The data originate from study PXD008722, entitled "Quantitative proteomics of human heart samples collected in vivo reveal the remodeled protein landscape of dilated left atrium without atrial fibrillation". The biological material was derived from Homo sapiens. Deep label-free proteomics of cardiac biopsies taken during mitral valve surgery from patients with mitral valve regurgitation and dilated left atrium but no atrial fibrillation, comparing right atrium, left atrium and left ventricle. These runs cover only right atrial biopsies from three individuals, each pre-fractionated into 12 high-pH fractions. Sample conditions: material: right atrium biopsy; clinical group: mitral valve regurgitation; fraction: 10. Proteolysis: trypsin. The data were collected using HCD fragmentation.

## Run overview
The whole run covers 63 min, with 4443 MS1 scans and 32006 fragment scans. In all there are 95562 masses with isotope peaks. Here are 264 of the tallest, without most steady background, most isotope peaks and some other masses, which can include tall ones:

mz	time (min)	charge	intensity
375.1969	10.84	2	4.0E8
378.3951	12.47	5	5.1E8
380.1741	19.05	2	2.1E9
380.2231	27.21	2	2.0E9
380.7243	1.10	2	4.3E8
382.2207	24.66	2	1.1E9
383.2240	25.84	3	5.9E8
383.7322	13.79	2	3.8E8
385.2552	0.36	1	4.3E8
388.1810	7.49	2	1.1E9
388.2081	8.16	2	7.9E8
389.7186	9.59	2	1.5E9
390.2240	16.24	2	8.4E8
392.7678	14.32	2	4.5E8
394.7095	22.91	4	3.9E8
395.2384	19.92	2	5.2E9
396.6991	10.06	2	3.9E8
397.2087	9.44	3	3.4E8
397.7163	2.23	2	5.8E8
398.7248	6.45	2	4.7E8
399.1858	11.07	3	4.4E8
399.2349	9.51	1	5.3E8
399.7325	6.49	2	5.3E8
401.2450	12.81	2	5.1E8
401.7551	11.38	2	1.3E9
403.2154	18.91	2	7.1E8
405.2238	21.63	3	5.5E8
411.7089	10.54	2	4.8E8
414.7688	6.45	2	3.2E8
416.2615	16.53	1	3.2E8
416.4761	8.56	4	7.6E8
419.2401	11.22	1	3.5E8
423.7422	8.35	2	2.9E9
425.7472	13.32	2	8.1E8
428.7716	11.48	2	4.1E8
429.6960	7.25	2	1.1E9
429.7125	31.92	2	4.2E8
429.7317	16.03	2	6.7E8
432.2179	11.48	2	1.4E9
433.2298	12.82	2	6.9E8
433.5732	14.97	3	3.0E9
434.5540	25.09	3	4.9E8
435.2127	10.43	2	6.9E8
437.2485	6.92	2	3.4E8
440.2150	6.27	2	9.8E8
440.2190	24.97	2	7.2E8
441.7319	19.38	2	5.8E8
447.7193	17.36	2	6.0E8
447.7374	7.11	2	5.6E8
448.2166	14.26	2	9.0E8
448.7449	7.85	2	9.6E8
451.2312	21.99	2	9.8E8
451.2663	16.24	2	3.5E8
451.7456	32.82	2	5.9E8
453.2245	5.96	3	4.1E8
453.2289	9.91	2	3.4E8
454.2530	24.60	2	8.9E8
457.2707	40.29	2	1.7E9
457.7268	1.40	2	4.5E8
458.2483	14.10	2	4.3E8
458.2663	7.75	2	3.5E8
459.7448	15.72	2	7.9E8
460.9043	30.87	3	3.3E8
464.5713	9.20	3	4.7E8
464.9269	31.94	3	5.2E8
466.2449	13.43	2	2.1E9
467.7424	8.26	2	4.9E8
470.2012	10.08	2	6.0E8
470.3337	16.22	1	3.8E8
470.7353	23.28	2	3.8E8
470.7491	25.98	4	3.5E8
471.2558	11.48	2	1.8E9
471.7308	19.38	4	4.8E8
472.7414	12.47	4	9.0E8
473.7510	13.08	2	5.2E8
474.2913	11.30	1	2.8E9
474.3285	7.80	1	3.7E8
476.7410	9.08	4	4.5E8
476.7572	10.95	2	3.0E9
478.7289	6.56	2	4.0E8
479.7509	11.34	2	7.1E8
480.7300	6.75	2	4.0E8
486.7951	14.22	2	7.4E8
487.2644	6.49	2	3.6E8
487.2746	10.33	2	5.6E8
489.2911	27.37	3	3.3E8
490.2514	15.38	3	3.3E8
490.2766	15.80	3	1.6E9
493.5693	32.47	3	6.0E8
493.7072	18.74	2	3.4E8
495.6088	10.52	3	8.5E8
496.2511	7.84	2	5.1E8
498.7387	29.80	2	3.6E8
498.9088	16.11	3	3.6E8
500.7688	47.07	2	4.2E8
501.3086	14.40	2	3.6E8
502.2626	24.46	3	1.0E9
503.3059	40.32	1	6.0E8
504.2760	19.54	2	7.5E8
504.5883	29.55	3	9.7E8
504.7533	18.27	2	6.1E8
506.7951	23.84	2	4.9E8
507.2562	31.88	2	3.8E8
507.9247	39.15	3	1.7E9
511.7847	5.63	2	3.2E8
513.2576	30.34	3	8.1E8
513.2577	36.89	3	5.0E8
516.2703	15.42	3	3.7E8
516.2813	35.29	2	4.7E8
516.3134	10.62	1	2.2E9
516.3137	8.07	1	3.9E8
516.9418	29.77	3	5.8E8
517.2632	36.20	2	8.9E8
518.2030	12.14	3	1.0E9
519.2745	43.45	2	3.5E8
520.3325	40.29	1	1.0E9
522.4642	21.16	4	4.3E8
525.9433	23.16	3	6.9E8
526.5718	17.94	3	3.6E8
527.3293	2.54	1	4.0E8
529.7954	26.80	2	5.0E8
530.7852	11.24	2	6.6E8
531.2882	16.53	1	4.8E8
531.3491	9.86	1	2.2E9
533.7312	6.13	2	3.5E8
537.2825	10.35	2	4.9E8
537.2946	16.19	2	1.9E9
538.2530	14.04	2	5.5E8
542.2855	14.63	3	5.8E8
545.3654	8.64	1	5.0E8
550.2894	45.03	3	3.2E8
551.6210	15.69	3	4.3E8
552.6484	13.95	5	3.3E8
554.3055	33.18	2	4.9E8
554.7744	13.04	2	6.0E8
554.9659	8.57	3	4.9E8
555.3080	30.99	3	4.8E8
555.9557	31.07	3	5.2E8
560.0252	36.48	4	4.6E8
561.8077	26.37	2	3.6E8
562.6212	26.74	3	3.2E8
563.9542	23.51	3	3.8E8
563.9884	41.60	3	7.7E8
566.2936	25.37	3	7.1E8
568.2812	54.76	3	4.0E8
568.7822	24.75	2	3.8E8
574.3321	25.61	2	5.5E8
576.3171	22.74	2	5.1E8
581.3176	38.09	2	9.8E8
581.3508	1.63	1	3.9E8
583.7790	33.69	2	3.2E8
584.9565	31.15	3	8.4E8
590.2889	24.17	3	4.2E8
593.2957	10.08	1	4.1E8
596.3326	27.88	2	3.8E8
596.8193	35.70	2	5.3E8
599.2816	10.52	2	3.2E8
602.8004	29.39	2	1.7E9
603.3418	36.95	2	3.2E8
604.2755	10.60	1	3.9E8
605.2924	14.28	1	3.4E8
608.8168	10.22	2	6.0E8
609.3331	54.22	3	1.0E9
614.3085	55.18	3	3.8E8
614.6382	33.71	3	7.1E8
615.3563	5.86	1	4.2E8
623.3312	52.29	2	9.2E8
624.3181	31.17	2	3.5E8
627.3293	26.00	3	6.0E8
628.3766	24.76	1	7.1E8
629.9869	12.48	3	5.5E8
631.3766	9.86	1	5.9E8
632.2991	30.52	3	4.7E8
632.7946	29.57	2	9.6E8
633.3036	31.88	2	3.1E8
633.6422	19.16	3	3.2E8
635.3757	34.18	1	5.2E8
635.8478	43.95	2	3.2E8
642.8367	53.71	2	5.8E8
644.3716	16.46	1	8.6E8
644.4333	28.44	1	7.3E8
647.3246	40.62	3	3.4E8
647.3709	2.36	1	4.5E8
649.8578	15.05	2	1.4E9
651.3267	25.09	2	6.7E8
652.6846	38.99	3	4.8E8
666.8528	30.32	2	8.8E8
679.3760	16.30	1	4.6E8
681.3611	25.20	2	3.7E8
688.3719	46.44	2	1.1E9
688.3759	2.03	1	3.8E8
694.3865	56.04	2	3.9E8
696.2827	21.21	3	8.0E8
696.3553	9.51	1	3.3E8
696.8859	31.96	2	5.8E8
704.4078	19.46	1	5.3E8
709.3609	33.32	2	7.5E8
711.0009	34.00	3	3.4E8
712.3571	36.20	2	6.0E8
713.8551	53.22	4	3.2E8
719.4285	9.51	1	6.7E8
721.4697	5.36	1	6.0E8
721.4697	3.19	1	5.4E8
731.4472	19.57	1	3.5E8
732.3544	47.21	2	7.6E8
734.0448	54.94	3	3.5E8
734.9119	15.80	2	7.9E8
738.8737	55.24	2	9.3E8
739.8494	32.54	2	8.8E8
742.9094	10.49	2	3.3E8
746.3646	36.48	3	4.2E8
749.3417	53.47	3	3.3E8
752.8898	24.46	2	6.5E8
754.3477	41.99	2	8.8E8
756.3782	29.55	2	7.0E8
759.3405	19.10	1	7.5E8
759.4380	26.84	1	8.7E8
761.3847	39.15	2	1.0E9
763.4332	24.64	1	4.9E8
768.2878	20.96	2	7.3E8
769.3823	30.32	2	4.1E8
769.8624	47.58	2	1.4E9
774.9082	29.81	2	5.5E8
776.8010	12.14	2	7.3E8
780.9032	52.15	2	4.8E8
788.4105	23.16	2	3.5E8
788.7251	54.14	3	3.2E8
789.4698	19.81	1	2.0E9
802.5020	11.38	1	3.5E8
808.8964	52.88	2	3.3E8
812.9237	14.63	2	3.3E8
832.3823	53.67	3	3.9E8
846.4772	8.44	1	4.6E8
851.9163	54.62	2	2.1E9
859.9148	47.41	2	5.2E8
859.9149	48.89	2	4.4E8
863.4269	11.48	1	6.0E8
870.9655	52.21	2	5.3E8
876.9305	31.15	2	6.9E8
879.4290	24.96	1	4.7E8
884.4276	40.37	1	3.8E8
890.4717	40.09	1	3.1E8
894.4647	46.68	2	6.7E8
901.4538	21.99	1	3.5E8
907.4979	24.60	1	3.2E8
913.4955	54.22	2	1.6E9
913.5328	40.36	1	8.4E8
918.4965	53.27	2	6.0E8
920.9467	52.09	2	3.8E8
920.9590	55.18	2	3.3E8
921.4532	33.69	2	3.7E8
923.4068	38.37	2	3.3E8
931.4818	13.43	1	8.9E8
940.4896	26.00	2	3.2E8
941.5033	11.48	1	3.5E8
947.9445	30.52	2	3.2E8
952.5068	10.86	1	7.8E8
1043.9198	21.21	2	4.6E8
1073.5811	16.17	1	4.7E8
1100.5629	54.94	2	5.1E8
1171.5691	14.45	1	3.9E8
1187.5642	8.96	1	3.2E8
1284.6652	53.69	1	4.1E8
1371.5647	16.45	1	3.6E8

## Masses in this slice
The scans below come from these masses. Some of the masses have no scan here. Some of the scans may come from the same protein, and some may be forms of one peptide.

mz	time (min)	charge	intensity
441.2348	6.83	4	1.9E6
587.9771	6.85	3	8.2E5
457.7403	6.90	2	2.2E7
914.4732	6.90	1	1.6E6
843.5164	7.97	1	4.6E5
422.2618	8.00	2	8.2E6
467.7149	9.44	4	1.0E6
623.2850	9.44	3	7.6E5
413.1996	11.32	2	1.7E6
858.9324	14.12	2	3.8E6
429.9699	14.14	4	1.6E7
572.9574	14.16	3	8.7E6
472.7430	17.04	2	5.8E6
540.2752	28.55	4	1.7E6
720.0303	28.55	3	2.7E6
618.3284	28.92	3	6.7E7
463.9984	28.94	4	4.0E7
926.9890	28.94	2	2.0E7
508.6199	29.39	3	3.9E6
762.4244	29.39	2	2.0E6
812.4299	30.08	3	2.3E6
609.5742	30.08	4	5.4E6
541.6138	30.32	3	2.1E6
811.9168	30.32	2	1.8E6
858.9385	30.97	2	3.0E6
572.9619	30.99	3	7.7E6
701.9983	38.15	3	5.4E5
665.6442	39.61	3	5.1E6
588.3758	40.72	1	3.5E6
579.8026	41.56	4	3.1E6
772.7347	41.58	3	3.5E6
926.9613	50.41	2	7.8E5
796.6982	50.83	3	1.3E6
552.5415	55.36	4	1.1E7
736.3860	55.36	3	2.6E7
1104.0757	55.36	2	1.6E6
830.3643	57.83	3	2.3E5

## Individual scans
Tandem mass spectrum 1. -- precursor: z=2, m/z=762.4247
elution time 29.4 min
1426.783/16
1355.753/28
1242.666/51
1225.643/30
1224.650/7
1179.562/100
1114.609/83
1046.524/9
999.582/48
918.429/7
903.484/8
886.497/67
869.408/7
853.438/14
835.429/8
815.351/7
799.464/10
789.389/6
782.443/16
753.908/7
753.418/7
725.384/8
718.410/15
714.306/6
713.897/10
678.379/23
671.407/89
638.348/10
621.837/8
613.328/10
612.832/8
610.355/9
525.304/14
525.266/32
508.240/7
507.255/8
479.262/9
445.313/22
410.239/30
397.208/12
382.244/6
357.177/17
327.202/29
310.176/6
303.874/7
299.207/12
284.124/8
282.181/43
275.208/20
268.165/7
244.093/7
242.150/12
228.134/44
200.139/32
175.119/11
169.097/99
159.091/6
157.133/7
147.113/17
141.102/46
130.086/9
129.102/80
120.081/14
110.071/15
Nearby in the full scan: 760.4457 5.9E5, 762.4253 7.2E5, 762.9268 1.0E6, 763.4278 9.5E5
Peak identities: y1-18 = 129.102, y1-17 = 130.086, a2 = 141.102, y1 = 147.113, b2 = 169.097, LQ internal = 242.150, QD internal = 244.093, y2 = 275.208, b3 = 282.181, PEG internal = 284.124, GLK internal = 299.207, LQD internal = 357.177, a4 = 382.244, PEGL internal = 397.208, b4 = 410.239, y4 = 445.313, b5-18 = 507.255, b5-17 = 508.240, b5 = 525.266, PEGLK internal = 525.304, a6 = 610.355, y11-18^2+ = 612.832, y11-17^2+ = 613.328, y11^2+ = 621.837, b6 = 638.348, y6 = 671.407, y12^2+ = 678.379, y13^2+ = 713.897, b7 = 725.384, precursor-18^2+ = 753.418, precursor-17^2+ = 753.908, y7-17 = 782.443, y7 = 799.464, b8-18 = 835.429, b8 = 853.438, y8 = 886.497, y9 = 999.582, y10 = 1114.609, y11-18 = 1224.650, y11-17 = 1225.643, y11 = 1242.666, y12 = 1355.753, y13 = 1426.783
Ranking:
#1 PALQDLSQPEGLKK (almost certain, 99%)

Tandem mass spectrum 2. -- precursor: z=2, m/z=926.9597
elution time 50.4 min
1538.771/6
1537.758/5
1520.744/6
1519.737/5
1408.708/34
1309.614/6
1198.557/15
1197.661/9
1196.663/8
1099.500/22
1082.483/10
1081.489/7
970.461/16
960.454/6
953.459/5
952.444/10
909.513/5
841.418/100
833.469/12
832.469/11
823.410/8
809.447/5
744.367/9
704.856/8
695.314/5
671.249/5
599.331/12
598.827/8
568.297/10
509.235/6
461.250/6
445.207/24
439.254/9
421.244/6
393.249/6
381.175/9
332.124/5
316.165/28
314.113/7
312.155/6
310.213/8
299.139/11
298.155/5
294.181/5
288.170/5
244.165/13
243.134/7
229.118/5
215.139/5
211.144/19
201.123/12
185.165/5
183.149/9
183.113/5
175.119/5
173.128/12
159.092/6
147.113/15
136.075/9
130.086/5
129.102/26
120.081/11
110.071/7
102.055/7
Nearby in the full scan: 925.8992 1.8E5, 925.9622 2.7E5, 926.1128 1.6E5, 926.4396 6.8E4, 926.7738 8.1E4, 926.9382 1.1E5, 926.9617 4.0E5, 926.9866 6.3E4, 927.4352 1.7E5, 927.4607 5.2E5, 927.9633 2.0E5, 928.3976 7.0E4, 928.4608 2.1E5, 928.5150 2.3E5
Peak identities: immonium E = 102.055, y1-18 = 129.102, y1-17 = 130.086, y1 = 147.113, immonium W = 159.092, PL-28 internal = 183.149, VE-28 internal = 201.123, PL internal = 211.144, VE internal = 229.118, a2 = 288.170, b2-18 = 298.155, PLV internal = 310.213, W(ox)E-18 internal = 314.113, b2 = 316.165, W(ox)E internal = 332.124, PPAD internal = 381.175, EPLV internal = 439.254, b3 = 445.207, y3 = 461.250, PPADQ internal = 509.235, PLVEE internal = 568.297, PPADQW internal = 695.314, y12^2+ = 704.856, y6 = 744.367, y7-18 = 823.410, y7 = 841.418, y8-18 = 952.444, y8 = 970.461, y9-18 = 1081.489, y9-17 = 1082.483, y9 = 1099.500, y12 = 1408.708, y13-18 = 1519.737, y13-18 13C = 1520.744, y13 = 1537.758, y13 13C = 1538.771
Ranking:
#1 LW(ox)EPLVEEPPADQWK (more likely than not, 75%)

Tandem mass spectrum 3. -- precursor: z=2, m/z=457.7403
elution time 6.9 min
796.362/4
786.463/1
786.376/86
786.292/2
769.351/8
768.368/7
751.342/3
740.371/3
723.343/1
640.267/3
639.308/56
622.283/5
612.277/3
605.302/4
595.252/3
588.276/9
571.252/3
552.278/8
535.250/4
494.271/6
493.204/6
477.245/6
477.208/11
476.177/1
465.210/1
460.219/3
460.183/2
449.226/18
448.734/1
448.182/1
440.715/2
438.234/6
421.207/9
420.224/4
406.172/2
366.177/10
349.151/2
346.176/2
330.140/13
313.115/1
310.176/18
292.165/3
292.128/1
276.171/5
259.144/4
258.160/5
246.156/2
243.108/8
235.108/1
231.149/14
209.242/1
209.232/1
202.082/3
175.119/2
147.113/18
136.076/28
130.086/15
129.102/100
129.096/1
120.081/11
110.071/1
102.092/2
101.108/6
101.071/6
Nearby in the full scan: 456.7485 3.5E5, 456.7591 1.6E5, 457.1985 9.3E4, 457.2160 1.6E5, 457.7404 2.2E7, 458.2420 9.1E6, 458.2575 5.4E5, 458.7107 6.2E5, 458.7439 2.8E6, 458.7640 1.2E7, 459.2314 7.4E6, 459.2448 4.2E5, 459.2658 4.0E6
Peak identities: immonium Q = 101.071, a1 = 101.108, immonium F = 120.081, y1-18 = 129.102, y1-17 = 130.086, immonium Y = 136.076, y1 = 147.113, SN internal = 202.082, FS internal = 235.108, NQ internal = 243.108, b2-18 = 258.160, b2-17 = 259.144, b2 = 276.171, QY internal = 292.128, y2-18 = 292.165, y2 = 310.176, SNQ internal = 330.140, b3-17 = 346.176, FSN internal = 349.151, NQY internal = 406.172, y3-18 = 420.224, y3-17 = 421.207, y3 = 438.234, precursor-18^2+ = 448.734, precursor-17^2+ = 449.226, b4-17 = 460.219, FSNQ internal = 477.208, b4 = 477.245, SNQY internal = 493.204, y4-17 = 535.250, y4 = 552.278, b5-17 = 588.276, b5 = 605.302, y5-17 = 622.283, y5 = 639.308, a6 = 740.371, b6-17 = 751.342, b6 = 768.368, y6-17 = 769.351, y6 = 786.376
Ranking:
#1 KFSNQYK (almost certain, 99%)

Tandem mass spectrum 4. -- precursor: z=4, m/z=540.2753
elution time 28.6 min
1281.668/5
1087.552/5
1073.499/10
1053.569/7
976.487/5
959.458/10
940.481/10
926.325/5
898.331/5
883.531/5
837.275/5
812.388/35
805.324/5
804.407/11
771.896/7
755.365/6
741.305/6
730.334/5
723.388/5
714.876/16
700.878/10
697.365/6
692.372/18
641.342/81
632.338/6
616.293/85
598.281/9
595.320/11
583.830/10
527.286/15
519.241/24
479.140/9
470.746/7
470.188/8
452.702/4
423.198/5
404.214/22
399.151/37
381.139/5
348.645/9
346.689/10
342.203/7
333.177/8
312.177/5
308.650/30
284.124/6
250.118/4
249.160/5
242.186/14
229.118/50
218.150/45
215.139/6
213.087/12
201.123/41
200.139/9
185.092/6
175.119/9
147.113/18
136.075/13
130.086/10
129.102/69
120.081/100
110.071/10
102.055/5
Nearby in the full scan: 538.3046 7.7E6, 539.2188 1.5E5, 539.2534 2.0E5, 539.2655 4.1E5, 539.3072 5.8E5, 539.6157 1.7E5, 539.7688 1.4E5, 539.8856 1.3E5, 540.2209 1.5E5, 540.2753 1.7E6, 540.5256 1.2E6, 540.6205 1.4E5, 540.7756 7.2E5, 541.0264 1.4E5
Peak identities: immonium E = 102.055, immonium F = 120.081, y1-18 = 129.102, y1-17 = 130.086, y1 = 147.113, PD-28 internal = 185.092, y2-18 = 200.139, a2 = 201.123, PD internal = 213.087, y2 = 218.150, b2 = 229.118, LK internal = 242.186, PAN(deam) internal = 284.124, y6^2+ = 308.650, y3 = 333.177, b3 = 342.203, PAN(deam)D internal = 399.151, y4 = 404.214, PDADA internal = 470.188, y5 = 519.241, b11^2+ = 583.830, y6-18 = 598.281, y6 = 616.293, b12-18^2+ = 632.338, b12^2+ = 641.342, b13^2+ = 714.876, y7 = 730.334, b14^2+ = 771.896, b8 = 883.531, b12 = 1281.668
Ranking:
#1 VELKGTVRPAN(deam)DFNPDADAK (highly likely, 95%)

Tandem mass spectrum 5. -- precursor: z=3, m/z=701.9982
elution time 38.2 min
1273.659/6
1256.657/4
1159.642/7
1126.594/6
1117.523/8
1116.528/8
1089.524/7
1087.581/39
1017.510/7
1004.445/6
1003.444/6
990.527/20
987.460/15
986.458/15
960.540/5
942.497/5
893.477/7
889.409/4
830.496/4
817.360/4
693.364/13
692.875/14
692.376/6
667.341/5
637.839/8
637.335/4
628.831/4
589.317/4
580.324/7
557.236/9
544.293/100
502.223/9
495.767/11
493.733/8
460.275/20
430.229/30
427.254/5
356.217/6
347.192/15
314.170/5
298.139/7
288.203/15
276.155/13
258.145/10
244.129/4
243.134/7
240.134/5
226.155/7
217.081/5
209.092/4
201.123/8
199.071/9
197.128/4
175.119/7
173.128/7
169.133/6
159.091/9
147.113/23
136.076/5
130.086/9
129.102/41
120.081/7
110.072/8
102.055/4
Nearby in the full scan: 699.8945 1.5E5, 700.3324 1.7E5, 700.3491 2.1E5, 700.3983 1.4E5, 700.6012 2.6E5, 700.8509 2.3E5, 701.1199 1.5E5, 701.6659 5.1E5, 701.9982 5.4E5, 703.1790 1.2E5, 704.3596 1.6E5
Peak identities: immonium E = 102.055, y1-18 = 129.102, y1-17 = 130.086, y1 = 147.113, immonium W = 159.091, y2-18 = 258.145, y2 = 276.155, y4 = 430.229, y10^2+ = 493.733, b8^2+ = 502.223, PGGMVD internal = 557.236, y9 = 889.409, y10 = 986.458, y10 13C = 987.460, b8 = 1003.444, b8 13C = 1004.445, b9 = 1116.528, b9 13C = 1117.523
Ranking:
#1 RKDC(cam)GEWAIPGGMVDPGEK at M+2 (highly likely, 90%)

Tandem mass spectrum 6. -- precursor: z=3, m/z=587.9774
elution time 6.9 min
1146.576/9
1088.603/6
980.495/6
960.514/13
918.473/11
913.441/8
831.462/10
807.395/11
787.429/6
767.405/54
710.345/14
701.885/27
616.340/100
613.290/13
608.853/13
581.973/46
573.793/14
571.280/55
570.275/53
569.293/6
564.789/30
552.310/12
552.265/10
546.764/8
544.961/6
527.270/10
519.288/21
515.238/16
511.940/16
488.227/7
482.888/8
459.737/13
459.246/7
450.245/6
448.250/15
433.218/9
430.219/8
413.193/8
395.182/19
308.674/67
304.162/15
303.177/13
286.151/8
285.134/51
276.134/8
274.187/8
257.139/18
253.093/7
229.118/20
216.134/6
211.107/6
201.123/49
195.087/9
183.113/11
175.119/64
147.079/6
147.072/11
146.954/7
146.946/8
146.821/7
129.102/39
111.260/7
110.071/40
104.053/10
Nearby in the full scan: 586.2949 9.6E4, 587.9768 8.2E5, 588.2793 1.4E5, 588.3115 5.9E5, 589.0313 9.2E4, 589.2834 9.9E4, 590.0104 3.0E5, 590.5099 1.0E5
Peak identities: immonium M = 104.053, y1 = 175.119, a2 = 201.123, b2-18 = 211.107, SK internal = 216.134, b2 = 229.118, y6^2+ = 308.674, y4 = 448.250, y14^3+ = 511.940, y5 = 519.288, y15^3+ = 544.961, b10-18^2+ = 564.789, b10^2+ = 573.793, precursor-18^3+ = 581.973, y11^2+ = 608.853, y6 = 616.340, y13^2+ = 701.885, y14^2+ = 767.405, y8 = 831.462, b8-18 = 913.441, y9 = 960.514, y10 = 1088.603, b10 = 1146.576
Ranking:
#1 EVMGEKKESKPAATTR (almost certain, 99%)

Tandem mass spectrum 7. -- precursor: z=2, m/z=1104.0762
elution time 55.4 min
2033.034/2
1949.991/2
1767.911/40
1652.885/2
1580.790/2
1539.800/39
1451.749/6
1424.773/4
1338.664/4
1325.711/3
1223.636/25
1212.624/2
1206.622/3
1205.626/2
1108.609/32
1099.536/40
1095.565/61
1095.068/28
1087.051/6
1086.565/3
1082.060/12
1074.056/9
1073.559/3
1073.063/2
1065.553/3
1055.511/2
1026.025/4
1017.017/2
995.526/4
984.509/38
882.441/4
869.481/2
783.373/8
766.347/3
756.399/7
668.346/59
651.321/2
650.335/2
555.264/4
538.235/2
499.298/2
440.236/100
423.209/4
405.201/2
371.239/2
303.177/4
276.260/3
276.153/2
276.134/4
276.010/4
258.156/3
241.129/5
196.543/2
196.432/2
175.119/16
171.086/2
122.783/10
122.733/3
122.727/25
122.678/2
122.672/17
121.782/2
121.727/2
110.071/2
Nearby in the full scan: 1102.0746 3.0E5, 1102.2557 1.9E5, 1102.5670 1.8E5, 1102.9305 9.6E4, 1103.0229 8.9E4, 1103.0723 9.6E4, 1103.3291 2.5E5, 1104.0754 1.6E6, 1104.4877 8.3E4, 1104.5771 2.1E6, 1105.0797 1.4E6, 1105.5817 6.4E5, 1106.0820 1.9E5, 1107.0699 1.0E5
Peak identities: immonium H = 110.071, y1 = 175.119, b2-17 = 241.129, b2 = 258.156, y2 = 303.177, b3 = 371.239, y3-17 = 423.209, y3 = 440.236, b4 = 499.298, y4-17 = 538.235, y4 = 555.264, y5-18 = 650.335, y5-17 = 651.321, y5 = 668.346, b6 = 756.399, y6-17 = 766.347, y6 = 783.373, b7 = 869.481, y7 = 882.441, b8 = 984.509, y8 = 995.526, b17^2+ = 1017.017, precursor-18^2+ = 1095.068, precursor-17^2+ = 1095.565, b9 = 1099.536, y9 = 1108.609, y10-18 = 1205.626, y10-18 13C = 1206.622, b10 = 1212.624, y10 = 1223.636, b11 = 1325.711, y11 = 1338.664, b12 = 1424.773, y12 = 1451.749, b13 = 1539.800, y13 = 1580.790, b14 = 1652.885, b15 = 1767.911, y16 = 1949.991, b17 = 2033.034
Ranking:
#1 TRLQQELDDLLVDLDHQR (almost certain, 99%)

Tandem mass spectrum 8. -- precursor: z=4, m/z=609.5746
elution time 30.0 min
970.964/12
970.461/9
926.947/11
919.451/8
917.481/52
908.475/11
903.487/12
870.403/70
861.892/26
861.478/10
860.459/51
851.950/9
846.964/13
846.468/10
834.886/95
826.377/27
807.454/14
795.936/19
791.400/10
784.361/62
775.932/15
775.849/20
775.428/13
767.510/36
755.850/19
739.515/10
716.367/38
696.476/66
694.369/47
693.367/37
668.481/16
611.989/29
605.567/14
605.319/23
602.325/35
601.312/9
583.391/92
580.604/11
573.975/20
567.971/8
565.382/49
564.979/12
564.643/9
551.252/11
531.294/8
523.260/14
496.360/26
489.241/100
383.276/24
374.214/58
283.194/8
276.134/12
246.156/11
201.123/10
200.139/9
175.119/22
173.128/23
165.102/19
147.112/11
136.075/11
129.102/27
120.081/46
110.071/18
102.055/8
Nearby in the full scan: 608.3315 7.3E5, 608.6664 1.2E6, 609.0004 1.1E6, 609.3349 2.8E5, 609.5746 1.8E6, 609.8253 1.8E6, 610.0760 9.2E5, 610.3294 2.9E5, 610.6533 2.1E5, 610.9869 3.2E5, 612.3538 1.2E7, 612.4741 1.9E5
Peak identities: immonium E = 102.055, immonium H = 110.071, IS-28 internal = 173.128, y1 = 175.119, IS internal = 201.123, y2 = 246.156, b5-18^2+ = 283.194, y3 = 374.214, b3 = 383.276, y4 = 489.241, b4 = 496.360, b5-18 = 565.382, b16^3+ = 573.975, y16^3+ = 580.604, b5 = 583.391, y5 = 602.325, precursor-17^4+ = 605.319, precursor-17^4+ 13C = 605.567, b17^3+ = 611.989, a6 = 668.481, b6 = 696.476, y6 = 716.367, a7 = 739.515, y13^2+ = 755.850, b7 = 767.510, y14-17^2+ = 775.849, y14^2+ = 784.361, b15^2+ = 795.936, y15-17^2+ = 826.377, y15^2+ = 834.886, b16-17^2+ = 851.950, b16^2+ = 860.459, y16-17^2+ = 861.892, y16^2+ = 870.403, b17-18^2+ = 908.475, b17^2+ = 917.481, y17^2+ = 926.947, y18^2+ = 970.461, y18^2+ 13C = 970.964
Ranking:
#1 RILISLATGHREEGGENLDQAR (almost certain, 99%)

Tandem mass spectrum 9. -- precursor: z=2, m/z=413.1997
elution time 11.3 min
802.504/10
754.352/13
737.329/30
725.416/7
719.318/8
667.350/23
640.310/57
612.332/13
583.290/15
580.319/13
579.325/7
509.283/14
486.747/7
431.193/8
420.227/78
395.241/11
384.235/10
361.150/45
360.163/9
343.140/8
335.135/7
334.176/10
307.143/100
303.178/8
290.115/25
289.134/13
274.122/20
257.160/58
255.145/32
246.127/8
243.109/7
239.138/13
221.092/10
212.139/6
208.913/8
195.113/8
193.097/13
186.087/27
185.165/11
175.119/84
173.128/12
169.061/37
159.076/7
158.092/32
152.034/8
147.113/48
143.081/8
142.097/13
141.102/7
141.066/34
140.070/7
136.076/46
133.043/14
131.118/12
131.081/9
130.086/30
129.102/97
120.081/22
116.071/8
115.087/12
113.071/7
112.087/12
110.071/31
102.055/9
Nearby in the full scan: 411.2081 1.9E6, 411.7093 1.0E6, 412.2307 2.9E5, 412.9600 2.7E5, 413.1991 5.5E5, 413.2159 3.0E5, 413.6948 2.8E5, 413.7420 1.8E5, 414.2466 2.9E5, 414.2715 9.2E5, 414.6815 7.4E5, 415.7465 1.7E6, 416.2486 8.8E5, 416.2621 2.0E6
Peak identities: y1-18 = 129.102, y1-17 = 130.086, immonium C(cam) = 133.043, immonium Y = 136.076, y1 = 147.113, a2 = 158.092, b2-17 = 169.061, b2 = 186.087, b3 = 243.109, y2-18 = 289.134, y2-17 = 290.115, y2 = 307.143, GYL internal = 334.176, NGY internal = 335.135, y3 = 420.227, y4 = 583.290, y5 = 640.310, y6-17 = 737.329, y6 = 754.352
Ranking:
#1 ANGYLC(cam)K (almost certain, 99%)

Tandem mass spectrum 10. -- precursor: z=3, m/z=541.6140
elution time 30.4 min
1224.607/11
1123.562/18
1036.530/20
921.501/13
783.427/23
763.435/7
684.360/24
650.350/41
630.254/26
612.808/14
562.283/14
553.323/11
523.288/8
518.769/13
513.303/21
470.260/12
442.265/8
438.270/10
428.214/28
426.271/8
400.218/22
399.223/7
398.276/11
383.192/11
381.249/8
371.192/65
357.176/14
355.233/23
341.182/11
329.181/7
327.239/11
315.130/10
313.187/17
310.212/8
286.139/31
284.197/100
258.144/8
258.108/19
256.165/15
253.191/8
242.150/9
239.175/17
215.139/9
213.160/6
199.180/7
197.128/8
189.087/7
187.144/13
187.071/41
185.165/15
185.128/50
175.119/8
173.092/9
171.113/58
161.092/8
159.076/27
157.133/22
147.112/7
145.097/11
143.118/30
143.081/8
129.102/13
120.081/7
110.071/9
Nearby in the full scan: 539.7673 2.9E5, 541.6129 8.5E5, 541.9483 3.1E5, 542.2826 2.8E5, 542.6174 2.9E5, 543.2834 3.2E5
Peak identities: y1-18 = 129.102, y1 = 147.112, a2 = 159.076, b2 = 187.071, a3 = 258.144, AVI internal = 284.197, b3 = 286.139, PDK internal = 341.182, b4 = 399.223, y3 = 438.270, y9^2+ = 518.769, y10^2+ = 562.283, y11^2+ = 612.808, y5 = 650.350, y6 = 763.435, y8 = 921.501, y9 = 1036.530, y10 = 1123.562, y11 = 1224.607
Ranking:
#1 DAVITSN(deam)GTLPDKYK (almost certain, 99%)

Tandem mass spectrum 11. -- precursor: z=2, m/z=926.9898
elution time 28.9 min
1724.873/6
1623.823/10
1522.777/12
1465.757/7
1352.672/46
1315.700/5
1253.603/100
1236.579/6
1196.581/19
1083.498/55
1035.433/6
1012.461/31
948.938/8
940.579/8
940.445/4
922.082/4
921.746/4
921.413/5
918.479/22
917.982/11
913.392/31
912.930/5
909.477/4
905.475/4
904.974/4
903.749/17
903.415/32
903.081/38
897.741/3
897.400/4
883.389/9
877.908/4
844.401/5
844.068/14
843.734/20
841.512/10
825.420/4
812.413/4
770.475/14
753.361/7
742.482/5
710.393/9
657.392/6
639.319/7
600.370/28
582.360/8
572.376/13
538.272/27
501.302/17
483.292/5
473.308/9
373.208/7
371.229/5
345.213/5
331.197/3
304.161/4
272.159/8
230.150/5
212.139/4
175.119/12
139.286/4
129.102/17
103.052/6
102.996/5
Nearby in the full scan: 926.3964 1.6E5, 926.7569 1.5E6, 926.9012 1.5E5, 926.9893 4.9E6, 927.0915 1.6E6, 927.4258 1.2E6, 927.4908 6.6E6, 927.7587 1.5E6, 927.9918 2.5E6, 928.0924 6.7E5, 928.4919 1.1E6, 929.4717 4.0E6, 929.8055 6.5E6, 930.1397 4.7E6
Peak identities: y1 = 175.119, b2-18 = 212.139, b2 = 230.150, TGL internal = 272.159, y2 = 304.161, b3 = 331.197, TGLV internal = 371.229, TTGL internal = 373.208, a5 = 473.308, b5-18 = 483.292, b5 = 501.302, y4 = 538.272, a6 = 572.376, b6-18 = 582.360, b6 = 600.370, y5 = 639.319, b7 = 657.392, a8 = 742.482, y6 = 753.361, b8 = 770.475, y15^2+ = 812.413, b9 = 841.512, y7 = 913.392, precursor-18^2+ = 917.982, precursor-17^2+ = 918.479, b10 = 940.579, y8 = 1012.461, y9 = 1083.498, y10 = 1196.581, y11-17 = 1236.579, y11 = 1253.603, b13 = 1315.700, y12 = 1352.672, y13 = 1465.757, y14 = 1522.777, y15 = 1623.823, y16 = 1724.873
Ranking:
#1 KTTGLVGLAVC(cam)NTPHER (almost certain, 99%)

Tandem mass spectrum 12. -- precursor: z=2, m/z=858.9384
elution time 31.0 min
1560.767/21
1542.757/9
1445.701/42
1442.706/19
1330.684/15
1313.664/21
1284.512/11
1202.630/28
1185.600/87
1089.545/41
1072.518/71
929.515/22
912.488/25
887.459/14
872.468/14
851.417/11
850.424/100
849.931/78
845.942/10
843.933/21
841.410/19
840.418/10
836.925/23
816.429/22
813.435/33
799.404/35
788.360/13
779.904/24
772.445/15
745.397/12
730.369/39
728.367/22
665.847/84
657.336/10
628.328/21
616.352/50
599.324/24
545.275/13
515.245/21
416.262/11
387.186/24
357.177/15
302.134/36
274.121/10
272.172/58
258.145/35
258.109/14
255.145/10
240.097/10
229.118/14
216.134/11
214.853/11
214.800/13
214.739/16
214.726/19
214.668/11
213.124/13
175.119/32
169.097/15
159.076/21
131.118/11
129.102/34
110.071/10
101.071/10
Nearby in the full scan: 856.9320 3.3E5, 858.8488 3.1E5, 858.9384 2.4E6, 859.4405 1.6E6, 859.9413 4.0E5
Peak identities: immonium Q = 101.071, b2 = 159.076, y1 = 175.119, VE internal = 229.118, EQ-18 internal = 240.097, y2-17 = 255.145, EQ internal = 258.109, b3 = 258.145, y2 = 272.172, LC(cam) internal = 274.121, VEQ internal = 357.177, b4 = 387.186, b5 = 515.245, y9^2+ = 545.275, y5-17 = 599.324, y5 = 616.352, b6 = 628.328, y11-17^2+ = 657.336, y11^2+ = 665.847, y6-17 = 728.367, y12^2+ = 730.369, y6 = 745.397, y13^2+ = 779.904, b7 = 788.360, y7-17 = 799.404, y7 = 816.429, precursor-18^2+ = 849.931, precursor-17^2+ = 850.424, y8-17 = 912.488, y8 = 929.515, y9-17 = 1072.518, y9 = 1089.545, y10-17 = 1185.600, y10 = 1202.630, y11-17 = 1313.664, y11 = 1330.684, y12-17 = 1442.706, b13 = 1445.701, b14 = 1542.757
Ranking:
#1 SAVEQLC(cam)LAESTRPR (almost certain, 99%)

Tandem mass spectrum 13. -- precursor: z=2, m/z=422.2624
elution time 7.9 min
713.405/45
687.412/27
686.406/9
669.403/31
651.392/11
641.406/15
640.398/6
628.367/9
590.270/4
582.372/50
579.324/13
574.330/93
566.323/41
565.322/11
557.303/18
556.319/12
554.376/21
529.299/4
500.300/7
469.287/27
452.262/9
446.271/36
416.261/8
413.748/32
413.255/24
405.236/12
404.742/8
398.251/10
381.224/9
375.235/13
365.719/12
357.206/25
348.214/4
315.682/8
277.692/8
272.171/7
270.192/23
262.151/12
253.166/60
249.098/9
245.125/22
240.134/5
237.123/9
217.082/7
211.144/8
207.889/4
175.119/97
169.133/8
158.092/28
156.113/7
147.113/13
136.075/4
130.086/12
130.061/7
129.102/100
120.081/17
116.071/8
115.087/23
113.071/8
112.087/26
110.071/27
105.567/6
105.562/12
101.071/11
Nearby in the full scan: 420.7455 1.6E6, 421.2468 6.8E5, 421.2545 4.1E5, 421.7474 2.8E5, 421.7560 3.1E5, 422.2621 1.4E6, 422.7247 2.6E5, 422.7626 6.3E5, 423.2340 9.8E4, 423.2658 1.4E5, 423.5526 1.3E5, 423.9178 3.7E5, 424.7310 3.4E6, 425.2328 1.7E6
Peak identities: immonium Q = 101.071, immonium R-17 = 112.087, y1-17 = 158.092, y1 = 175.119, y2-17 = 245.125, b2-17 = 253.166, y2 = 262.151, b2 = 270.192, y6-17^2+ = 357.206, y6^2+ = 365.719, y3 = 375.235, b3-17 = 381.224, b3 = 398.251, precursor-18^2+ = 413.255, precursor-17^2+ = 413.748, y4 = 446.271, b4-17 = 452.262, b4 = 469.287, a5 = 554.376, y5-18 = 556.319, y5-17 = 557.303, y5 = 574.330, b5 = 582.372, a6 = 641.406, b6-18 = 651.392, b6 = 669.403, y6-17 = 713.405
Ranking:
#1 LRQALSR (highly likely, 95%)

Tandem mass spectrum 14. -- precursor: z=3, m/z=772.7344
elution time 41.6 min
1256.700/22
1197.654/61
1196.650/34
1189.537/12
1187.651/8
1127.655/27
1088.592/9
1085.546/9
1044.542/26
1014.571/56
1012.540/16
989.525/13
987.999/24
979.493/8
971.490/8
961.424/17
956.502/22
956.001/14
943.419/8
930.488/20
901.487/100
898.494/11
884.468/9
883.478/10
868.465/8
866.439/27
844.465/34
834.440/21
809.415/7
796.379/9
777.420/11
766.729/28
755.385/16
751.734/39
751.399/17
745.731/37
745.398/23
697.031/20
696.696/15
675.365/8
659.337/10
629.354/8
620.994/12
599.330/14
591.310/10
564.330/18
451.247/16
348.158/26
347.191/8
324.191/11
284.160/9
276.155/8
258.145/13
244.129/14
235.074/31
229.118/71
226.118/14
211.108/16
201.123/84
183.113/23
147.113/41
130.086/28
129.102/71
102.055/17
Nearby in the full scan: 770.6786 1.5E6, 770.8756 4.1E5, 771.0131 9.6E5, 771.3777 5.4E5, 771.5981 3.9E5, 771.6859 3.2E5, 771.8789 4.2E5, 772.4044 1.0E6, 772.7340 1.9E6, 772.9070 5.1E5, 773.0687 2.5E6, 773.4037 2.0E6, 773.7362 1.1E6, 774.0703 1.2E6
Peak identities: a1 = 102.055, y1-18 = 129.102, y1-17 = 130.086, y1 = 147.113, a2 = 201.123, b2-18 = 211.108, b2 = 229.118, DK internal = 244.129, y2-18 = 258.145, y2 = 276.155, b5-18^2+ = 284.160, b3-18 = 324.191, y3 = 347.191, y8^2+ = 451.247, y10^2+ = 564.330, y5 = 591.310, y18^3+ = 696.696, y18^3+ 13C = 697.031, precursor-64^3+ = 751.399, precursor-64^3+ 13C = 751.734, precursor-18^3+ = 766.729, y14-64^2+ = 777.420, b7-18 = 796.379, y14^2+ = 809.415, y15-64^2+ = 834.440, y7 = 844.465, y15^2+ = 866.439, y8-18 = 883.478, y8-17 = 884.468, y8 = 901.487, y16^2+ = 930.488, b8-18 = 943.419, y17-64^2+ = 956.001, y17-64^2+ 13C = 956.502, b8 = 961.424, y17-17^2+ = 979.493, y17^2+ = 987.999, y18-64^2+ = 1012.540, y9 = 1014.571, y18^2+ = 1044.542, b19^2+ = 1085.546, y10 = 1127.655, b10 = 1189.537, y11 = 1256.700
Ranking:
#1 EVLDKNDM(ox)VELLGPRPFAEK (almost certain, 99%)

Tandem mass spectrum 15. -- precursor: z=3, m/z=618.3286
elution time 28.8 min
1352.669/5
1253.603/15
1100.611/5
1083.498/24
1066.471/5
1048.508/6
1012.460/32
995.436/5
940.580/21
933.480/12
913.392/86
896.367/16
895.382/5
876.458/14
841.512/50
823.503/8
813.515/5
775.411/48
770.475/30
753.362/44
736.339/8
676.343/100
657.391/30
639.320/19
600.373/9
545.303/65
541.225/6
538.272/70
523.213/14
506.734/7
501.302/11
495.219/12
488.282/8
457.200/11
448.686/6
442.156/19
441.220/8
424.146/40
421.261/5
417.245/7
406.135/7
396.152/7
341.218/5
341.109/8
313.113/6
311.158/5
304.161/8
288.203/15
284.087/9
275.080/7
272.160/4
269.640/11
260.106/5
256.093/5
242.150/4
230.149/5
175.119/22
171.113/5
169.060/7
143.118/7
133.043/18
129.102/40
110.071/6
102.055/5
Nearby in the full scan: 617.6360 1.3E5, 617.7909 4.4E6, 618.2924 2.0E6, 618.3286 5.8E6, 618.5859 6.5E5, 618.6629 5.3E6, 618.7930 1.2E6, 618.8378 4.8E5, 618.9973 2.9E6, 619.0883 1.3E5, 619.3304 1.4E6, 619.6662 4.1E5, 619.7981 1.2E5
Same neutral mass as scan 11, at another charge and at about the same time. The peaks in common include scan 11's y4, y5, y6, y7, y8, y9, y11 and y12.
Peak identities: immonium E = 102.055, immonium H = 110.071, immonium C(cam) = 133.043, GL-28 internal = 143.118, GL internal = 171.113, y1 = 175.119, b2 = 230.149, b5-18^2+ = 242.150, VC(cam) internal = 260.106, y4^2+ = 269.640, TGL internal = 272.160, C(cam)N internal = 275.080, y2 = 304.161, y5-18^2+ = 311.158, VGLA internal = 341.218, b9^2+ = 421.261, y3 = 441.220, y7-17^2+ = 448.686, y7^2+ = 457.200, b5 = 501.302, y8^2+ = 506.734, y4 = 538.272, b6 = 600.373, y5 = 639.320, b7 = 657.391, y6-17 = 736.339, y6 = 753.362, b8 = 770.475, b15^2+ = 775.411, a9 = 813.515, b9-18 = 823.503, b9 = 841.512, y7-18 = 895.382, y7-17 = 896.367, y7 = 913.392, b10 = 940.580, y8-17 = 995.436, y8 = 1012.460, y9-17 = 1066.471, y9 = 1083.498, b11 = 1100.611, y11 = 1253.603, y12 = 1352.669
Ranking:
#1 KTTGLVGLAVC(cam)NTPHER (almost certain, 99%)

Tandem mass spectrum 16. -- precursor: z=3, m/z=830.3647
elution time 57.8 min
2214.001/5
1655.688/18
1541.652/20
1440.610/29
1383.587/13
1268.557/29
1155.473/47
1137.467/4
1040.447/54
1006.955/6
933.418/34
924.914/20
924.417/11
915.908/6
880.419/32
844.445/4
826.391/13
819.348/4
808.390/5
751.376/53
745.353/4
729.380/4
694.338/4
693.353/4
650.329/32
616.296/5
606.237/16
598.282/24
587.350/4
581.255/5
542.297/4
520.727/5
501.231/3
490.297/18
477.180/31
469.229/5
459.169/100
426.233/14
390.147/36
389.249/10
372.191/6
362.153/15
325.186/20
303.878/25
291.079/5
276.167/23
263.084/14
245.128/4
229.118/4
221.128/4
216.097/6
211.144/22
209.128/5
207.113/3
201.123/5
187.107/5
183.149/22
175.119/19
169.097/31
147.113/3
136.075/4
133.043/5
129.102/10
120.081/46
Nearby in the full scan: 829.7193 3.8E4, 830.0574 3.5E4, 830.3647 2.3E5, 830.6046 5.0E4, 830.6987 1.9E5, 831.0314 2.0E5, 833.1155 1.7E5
Peak identities: immonium F = 120.081, immonium C(cam) = 133.043, VS-18 internal = 169.097, y1 = 175.119, PL-28 internal = 183.149, VS internal = 187.107, DL-28 internal = 201.123, PL internal = 211.144, NT internal = 216.097, DL internal = 229.118, FP internal = 245.128, a2 = 263.084, y2 = 276.167, b2 = 291.079, PLN internal = 325.186, a3 = 362.153, y3 = 389.249, b3 = 390.147, PLNT internal = 426.233, b4-18 = 459.169, b4 = 477.180, y4 = 490.297, y8^2+ = 520.727, PLNTGD internal = 598.282, b5-18 = 606.237, y5 = 650.329, y6 = 751.376, y14-18^2+ = 819.348, y7 = 880.419, y16-18^2+ = 924.417, y16-17^2+ = 924.914, y16^2+ = 933.418, y17^2+ = 1006.955, y8 = 1040.447, y9-18 = 1137.467, y9 = 1155.473, y10 = 1268.557, y11 = 1383.587, y12 = 1440.610, y13 = 1541.652, y14 = 1655.688
Ranking:
#1 C(pyrocam)FVSFPLNTGDLDC(cam)ETC(cam)TITR (more likely than not, 75%)

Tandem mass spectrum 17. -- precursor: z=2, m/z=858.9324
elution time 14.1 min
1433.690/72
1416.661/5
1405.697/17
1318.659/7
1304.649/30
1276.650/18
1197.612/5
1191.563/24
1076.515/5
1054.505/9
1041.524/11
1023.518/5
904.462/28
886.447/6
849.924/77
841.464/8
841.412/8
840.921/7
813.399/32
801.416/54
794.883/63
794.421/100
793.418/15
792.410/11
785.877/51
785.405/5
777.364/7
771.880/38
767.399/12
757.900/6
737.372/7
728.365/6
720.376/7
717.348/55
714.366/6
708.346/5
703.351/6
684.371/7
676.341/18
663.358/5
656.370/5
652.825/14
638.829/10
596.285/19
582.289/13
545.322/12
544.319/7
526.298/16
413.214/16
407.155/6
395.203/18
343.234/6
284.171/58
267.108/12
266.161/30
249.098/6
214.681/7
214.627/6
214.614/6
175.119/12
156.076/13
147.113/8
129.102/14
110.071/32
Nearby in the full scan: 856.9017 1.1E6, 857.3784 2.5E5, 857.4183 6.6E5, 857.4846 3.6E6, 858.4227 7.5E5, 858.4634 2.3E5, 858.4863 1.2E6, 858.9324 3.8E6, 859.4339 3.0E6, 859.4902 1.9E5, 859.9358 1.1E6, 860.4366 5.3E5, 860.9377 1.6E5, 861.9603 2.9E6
Peak identities: immonium H = 110.071, y1-18 = 129.102, y1 = 147.113, EH-18 internal = 249.098, y2-18 = 266.161, EH internal = 267.108, y2 = 284.171, y3-18 = 395.203, b4 = 407.155, y3 = 413.214, y4 = 526.298, b11^2+ = 596.285, b12^2+ = 652.825, y5 = 663.358, b6 = 676.341, y12^2+ = 684.371, y6-17 = 703.351, b13-18^2+ = 708.346, b13^2+ = 717.348, y6 = 720.376, y13^2+ = 757.900, b14-17^2+ = 777.364, a7 = 785.405, b14^2+ = 785.877, y14-18^2+ = 792.410, y14^2+ = 801.416, b7 = 813.399, precursor-18^2+ = 849.924, y8-18 = 886.447, y8 = 904.462, y9-18 = 1023.518, y9 = 1041.524, b10 = 1054.505, b11 = 1191.563, y10 = 1197.612, a12 = 1276.650, b12 = 1304.649, a13 = 1405.697, b13-17 = 1416.661, b13 = 1433.690
Ranking:
#1 DSFGIRHPSGHLEHK (almost certain, 99%)

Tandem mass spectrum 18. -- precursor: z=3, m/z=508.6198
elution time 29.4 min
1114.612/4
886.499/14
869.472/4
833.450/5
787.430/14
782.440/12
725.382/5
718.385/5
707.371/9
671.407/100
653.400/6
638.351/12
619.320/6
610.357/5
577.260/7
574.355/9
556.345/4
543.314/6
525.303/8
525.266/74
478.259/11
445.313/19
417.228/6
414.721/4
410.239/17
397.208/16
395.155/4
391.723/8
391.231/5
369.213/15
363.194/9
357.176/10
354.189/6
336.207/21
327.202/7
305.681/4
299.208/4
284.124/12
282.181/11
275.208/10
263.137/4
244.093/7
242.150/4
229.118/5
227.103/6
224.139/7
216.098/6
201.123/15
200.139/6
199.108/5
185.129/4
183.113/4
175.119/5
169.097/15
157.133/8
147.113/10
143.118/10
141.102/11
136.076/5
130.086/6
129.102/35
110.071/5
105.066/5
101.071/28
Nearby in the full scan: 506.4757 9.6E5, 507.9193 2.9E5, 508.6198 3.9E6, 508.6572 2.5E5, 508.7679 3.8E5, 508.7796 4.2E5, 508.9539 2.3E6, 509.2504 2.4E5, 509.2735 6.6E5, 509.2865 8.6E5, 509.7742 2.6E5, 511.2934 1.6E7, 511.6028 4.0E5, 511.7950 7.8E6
Same neutral mass as scan 1, at another charge and at about the same time. Recurring here: scan 1's b6, b7, y1, y2, y4, y6, y8 and y10.
Peak identities: immonium Q = 101.071, y1-18 = 129.102, y1-17 = 130.086, a2 = 141.102, y1 = 147.113, AL-28 internal = 157.133, b2 = 169.097, LS-18 internal = 183.113, AL internal = 185.129, PE-28 internal = 199.108, LS internal = 201.123, SQ internal = 216.098, PE internal = 227.103, DL internal = 229.118, LQ internal = 242.150, QD internal = 244.093, y2 = 275.208, b3 = 282.181, PEG internal = 284.124, GLK internal = 299.208, y6-18^2+ = 327.202, y6^2+ = 336.207, LQD internal = 357.176, y7-18^2+ = 391.231, y7-17^2+ = 391.723, PEGL internal = 397.208, b4 = 410.239, y4 = 445.313, b5 = 525.266, PEGLK internal = 525.303, y5-18 = 556.345, y5 = 574.355, a6 = 610.357, b6 = 638.351, y6-18 = 653.400, y6 = 671.407, b7-18 = 707.371, b7 = 725.382, y7-17 = 782.440, y8-17 = 869.472, y8 = 886.499, y10 = 1114.612
Ranking:
#1 PALQDLSQPEGLKK (almost certain, 99%)

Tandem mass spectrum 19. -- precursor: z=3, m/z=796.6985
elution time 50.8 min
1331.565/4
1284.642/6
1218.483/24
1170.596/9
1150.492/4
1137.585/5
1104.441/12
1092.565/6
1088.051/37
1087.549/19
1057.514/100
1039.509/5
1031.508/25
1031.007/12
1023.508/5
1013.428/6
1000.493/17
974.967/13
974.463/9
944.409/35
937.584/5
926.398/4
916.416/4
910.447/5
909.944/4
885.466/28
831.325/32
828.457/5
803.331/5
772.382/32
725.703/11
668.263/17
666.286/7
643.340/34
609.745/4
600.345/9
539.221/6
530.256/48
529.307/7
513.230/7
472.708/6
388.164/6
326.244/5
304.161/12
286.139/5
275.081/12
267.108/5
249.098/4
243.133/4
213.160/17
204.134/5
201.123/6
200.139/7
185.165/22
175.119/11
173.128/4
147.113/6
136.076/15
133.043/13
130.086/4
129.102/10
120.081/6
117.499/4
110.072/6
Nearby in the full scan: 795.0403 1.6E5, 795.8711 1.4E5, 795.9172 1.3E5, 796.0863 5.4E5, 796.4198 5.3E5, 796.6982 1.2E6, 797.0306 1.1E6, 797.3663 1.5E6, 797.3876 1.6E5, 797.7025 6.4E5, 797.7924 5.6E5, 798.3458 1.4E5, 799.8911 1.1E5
Peak identities: immonium H = 110.072, immonium C(cam) = 133.043, immonium Y = 136.076, y1 = 175.119, LE internal = 243.133, C(cam)N internal = 275.081, IGD internal = 286.139, y2 = 304.161, LC(cam)N internal = 388.164, b8^2+ = 472.708, y4-17 = 513.230, y4 = 530.256, b5 = 539.221, b10^2+ = 609.745, y5 = 643.340, b11^2+ = 666.286, b6 = 668.263, y6 = 772.382, a7 = 803.331, b7 = 831.325, y7 = 885.466, a8 = 916.416, b8-18 = 926.398, b8 = 944.409, y8 = 1000.493, y9-18 = 1039.509, y9 = 1057.514, b9 = 1104.441, y10 = 1170.596, b10 = 1218.483, y11 = 1284.642, b11 = 1331.565
Ranking:
#1 ASHDQEYLC(cam)NIGDLELPEER (almost certain, 99%)

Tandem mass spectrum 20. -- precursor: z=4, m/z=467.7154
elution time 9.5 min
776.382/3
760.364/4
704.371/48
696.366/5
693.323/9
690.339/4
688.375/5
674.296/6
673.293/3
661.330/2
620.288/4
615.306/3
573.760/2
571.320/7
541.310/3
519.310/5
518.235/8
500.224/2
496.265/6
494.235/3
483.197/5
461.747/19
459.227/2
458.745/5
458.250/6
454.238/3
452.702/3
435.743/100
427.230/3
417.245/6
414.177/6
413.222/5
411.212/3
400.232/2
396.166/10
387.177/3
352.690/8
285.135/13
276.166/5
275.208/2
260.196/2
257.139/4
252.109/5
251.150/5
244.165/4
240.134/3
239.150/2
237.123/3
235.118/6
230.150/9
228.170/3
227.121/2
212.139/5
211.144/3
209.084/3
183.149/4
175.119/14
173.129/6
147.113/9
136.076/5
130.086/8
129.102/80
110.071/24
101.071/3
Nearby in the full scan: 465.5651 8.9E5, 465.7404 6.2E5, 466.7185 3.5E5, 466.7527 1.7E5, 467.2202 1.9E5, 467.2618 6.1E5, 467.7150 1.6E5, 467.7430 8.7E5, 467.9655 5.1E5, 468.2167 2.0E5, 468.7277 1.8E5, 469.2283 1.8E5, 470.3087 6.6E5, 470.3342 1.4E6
Peak identities: immonium Q = 101.071, immonium H = 110.071, y1-18 = 129.102, y1-17 = 130.086, y1 = 147.113, a2 = 257.139, y2 = 275.208, b2 = 285.135, b3-18 = 396.166, y6^2+ = 413.222, b3 = 414.177, y7^2+ = 461.747, b4-18 = 483.197, y4 = 541.310, y10^2+ = 620.288, y5 = 688.375, PHFHEK internal = 776.382
Ranking:
#1 HFESQSDDPHFHEKK (almost certain, 99%)

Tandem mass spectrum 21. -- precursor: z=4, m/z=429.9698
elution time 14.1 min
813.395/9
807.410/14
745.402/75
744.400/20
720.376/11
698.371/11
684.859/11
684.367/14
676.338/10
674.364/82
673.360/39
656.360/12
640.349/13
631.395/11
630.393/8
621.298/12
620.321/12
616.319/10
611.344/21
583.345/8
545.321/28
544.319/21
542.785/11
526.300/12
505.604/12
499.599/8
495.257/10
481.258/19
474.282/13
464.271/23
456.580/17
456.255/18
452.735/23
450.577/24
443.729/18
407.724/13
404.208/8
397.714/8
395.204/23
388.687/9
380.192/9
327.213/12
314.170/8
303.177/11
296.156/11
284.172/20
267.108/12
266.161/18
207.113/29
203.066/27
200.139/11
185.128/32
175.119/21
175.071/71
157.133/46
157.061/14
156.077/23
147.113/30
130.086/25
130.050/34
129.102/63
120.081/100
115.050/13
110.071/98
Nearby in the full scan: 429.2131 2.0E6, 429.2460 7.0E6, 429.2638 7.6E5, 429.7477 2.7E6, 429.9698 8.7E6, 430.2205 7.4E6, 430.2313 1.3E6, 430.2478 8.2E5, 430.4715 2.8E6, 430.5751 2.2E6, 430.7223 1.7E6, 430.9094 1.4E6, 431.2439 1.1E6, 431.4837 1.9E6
Same neutral mass as scan 17, at another charge and at about the same time. Shared peaks include that scan's b6, b7, y1, y2, y4, y6 and y12^2+.
Peak identities: immonium H = 110.071, immonium F = 120.081, y1-18 = 129.102, y1-17 = 130.086, y1 = 147.113, a2 = 175.071, b2 = 203.066, y3^2+ = 207.113, y2-18 = 266.161, y2 = 284.172, GIR internal = 327.213, HLE internal = 380.192, y3-18 = 395.204, y7^2+ = 404.208, y8-18^2+ = 443.729, y8^2+ = 452.735, y12^3+ = 456.580, GIRH internal = 464.271, FGIR internal = 474.282, y13^3+ = 505.604, y4 = 526.300, PSGHLE internal = 621.298, b6 = 676.338, y12^2+ = 684.367, y6 = 720.376, y7 = 807.410, b7 = 813.395
Ranking:
#1 DSFGIRHPSGHLEHK (almost certain, 99%)

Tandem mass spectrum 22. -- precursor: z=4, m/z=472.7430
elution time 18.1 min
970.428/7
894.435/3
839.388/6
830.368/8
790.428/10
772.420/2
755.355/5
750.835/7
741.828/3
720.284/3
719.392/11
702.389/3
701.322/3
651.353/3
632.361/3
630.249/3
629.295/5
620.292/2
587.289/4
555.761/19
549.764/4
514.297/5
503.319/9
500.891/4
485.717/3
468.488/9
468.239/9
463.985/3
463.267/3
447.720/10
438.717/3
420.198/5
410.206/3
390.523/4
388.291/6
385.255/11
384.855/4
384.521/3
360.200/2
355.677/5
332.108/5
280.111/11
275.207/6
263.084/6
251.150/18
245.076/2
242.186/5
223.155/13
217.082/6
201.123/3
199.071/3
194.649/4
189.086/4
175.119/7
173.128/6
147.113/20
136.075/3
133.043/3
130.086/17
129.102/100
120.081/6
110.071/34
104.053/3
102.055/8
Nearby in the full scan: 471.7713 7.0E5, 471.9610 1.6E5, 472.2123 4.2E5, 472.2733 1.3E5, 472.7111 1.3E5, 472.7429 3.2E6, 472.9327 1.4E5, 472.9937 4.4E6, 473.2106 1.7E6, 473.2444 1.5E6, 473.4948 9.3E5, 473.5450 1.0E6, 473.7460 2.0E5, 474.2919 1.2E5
Peak identities: immonium E = 102.055, immonium F = 120.081, y1-18 = 129.102, y1-17 = 130.086, immonium C(cam) = 133.043, immonium Y = 136.075, y1 = 147.113, b2 = 189.086, y7-18^2+ = 438.717, y7^2+ = 447.720, precursor-17^4+ = 468.239, precursor-17^4+ 13C = 468.488, y5 = 651.353, y7 = 894.435
Ranking:
#1 TSLVLRYC(cam)ENKFNDK at M+1 (more likely than not, 65%)

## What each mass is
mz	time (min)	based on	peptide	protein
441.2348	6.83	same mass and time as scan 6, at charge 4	EVMGEKKESKPAATTR	AFG3L2
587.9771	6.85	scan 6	EVMGEKKESKPAATTR	AFG3L2
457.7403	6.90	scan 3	KFSNQYK	RAB7A
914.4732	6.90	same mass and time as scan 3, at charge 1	KFSNQYK	RAB7A
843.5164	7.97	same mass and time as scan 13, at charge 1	LRQALSR	SNX9 (or a close relative)
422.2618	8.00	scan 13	LRQALSR	SNX9 (or a close relative)
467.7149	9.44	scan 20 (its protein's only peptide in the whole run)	HFESQSDDPHFHEKK	CASP7 (rests on one peptide)
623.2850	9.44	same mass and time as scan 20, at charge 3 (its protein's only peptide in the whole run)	HFESQSDDPHFHEKK	CASP7 (rests on one peptide)
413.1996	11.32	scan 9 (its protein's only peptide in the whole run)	ANGYLC(cam)K	CLEC14A (rests on one peptide)
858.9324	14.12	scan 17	DSFGIRHPSGHLEHK	AASS
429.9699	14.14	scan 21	DSFGIRHPSGHLEHK	AASS
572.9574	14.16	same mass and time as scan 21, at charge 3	DSFGIRHPSGHLEHK	AASS
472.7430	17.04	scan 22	TSLVLRYC(cam)ENKFNDK at M+1 (uncertain)	RAB21, if the peptide is right
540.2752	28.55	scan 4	VELKGTVRPAN(deam)DFNPDADAK	ANXA6
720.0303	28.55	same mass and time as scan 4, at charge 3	VELKGTVRPAN(deam)DFNPDADAK	ANXA6
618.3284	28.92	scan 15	KTTGLVGLAVC(cam)NTPHER	NDUFA5
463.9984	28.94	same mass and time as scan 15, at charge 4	KTTGLVGLAVC(cam)NTPHER	NDUFA5
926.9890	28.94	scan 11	KTTGLVGLAVC(cam)NTPHER	NDUFA5
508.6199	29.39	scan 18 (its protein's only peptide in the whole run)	PALQDLSQPEGLKK	MTR (rests on one peptide)
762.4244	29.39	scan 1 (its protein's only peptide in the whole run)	PALQDLSQPEGLKK	MTR (rests on one peptide)
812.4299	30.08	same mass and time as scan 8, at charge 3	RILISLATGHREEGGENLDQAR	ANXA6
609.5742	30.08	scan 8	RILISLATGHREEGGENLDQAR	ANXA6
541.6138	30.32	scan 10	DAVITSN(deam)GTLPDKYK	AASS
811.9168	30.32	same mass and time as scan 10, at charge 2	DAVITSN(deam)GTLPDKYK	AASS
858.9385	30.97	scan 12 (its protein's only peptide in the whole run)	SAVEQLC(cam)LAESTRPR	PLEKHA5 (rests on one peptide)
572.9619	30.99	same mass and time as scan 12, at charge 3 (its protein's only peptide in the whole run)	SAVEQLC(cam)LAESTRPR	PLEKHA5 (rests on one peptide)
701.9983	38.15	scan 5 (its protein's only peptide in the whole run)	RKDC(cam)GEWAIPGGMVDPGEK at M+2	NUDT9 (rests on one peptide)
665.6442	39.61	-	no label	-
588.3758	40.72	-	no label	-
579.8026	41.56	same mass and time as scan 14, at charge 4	EVLDKNDM(ox)VELLGPRPFAEK	AFG3L2
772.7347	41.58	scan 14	EVLDKNDM(ox)VELLGPRPFAEK	AFG3L2
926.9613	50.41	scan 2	LW(ox)EPLVEEPPADQWK (uncertain)	NDUFA5, if the peptide is right
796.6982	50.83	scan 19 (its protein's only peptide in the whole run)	ASHDQEYLC(cam)NIGDLELPEER	RSC1A1 (rests on one peptide)
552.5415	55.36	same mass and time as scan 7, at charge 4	TRLQQELDDLLVDLDHQR	MYH9
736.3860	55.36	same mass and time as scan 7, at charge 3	TRLQQELDDLLVDLDHQR	MYH9
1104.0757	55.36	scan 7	TRLQQELDDLLVDLDHQR	MYH9
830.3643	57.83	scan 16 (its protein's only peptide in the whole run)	C(pyrocam)FVSFPLNTGDLDC(cam)ETC(cam)TITR (uncertain)	TMEM126A, if the peptide is right (rests on one peptide)

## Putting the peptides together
- Scans 4 and 8: 2 peptides of Annexin A6 (ANXA6, P08133). These scans cover residues 351-370 and 499-520 of its 673 residues.
- Scans 6 and 14: 2 peptides of Mitochondrial inner membrane m-AAA protease component AFG3L2 (AFG3L2, Q9Y4W6). These scans cover residues 91-106 and 734-753 of its 797 residues.
- Scans 10, 17 and 21: 2 peptides of Alpha-aminoadipic semialdehyde synthase, mitochondrial (AASS, Q9UDR5). These scans cover residues 446-460 and 840-854 of its 926 residues.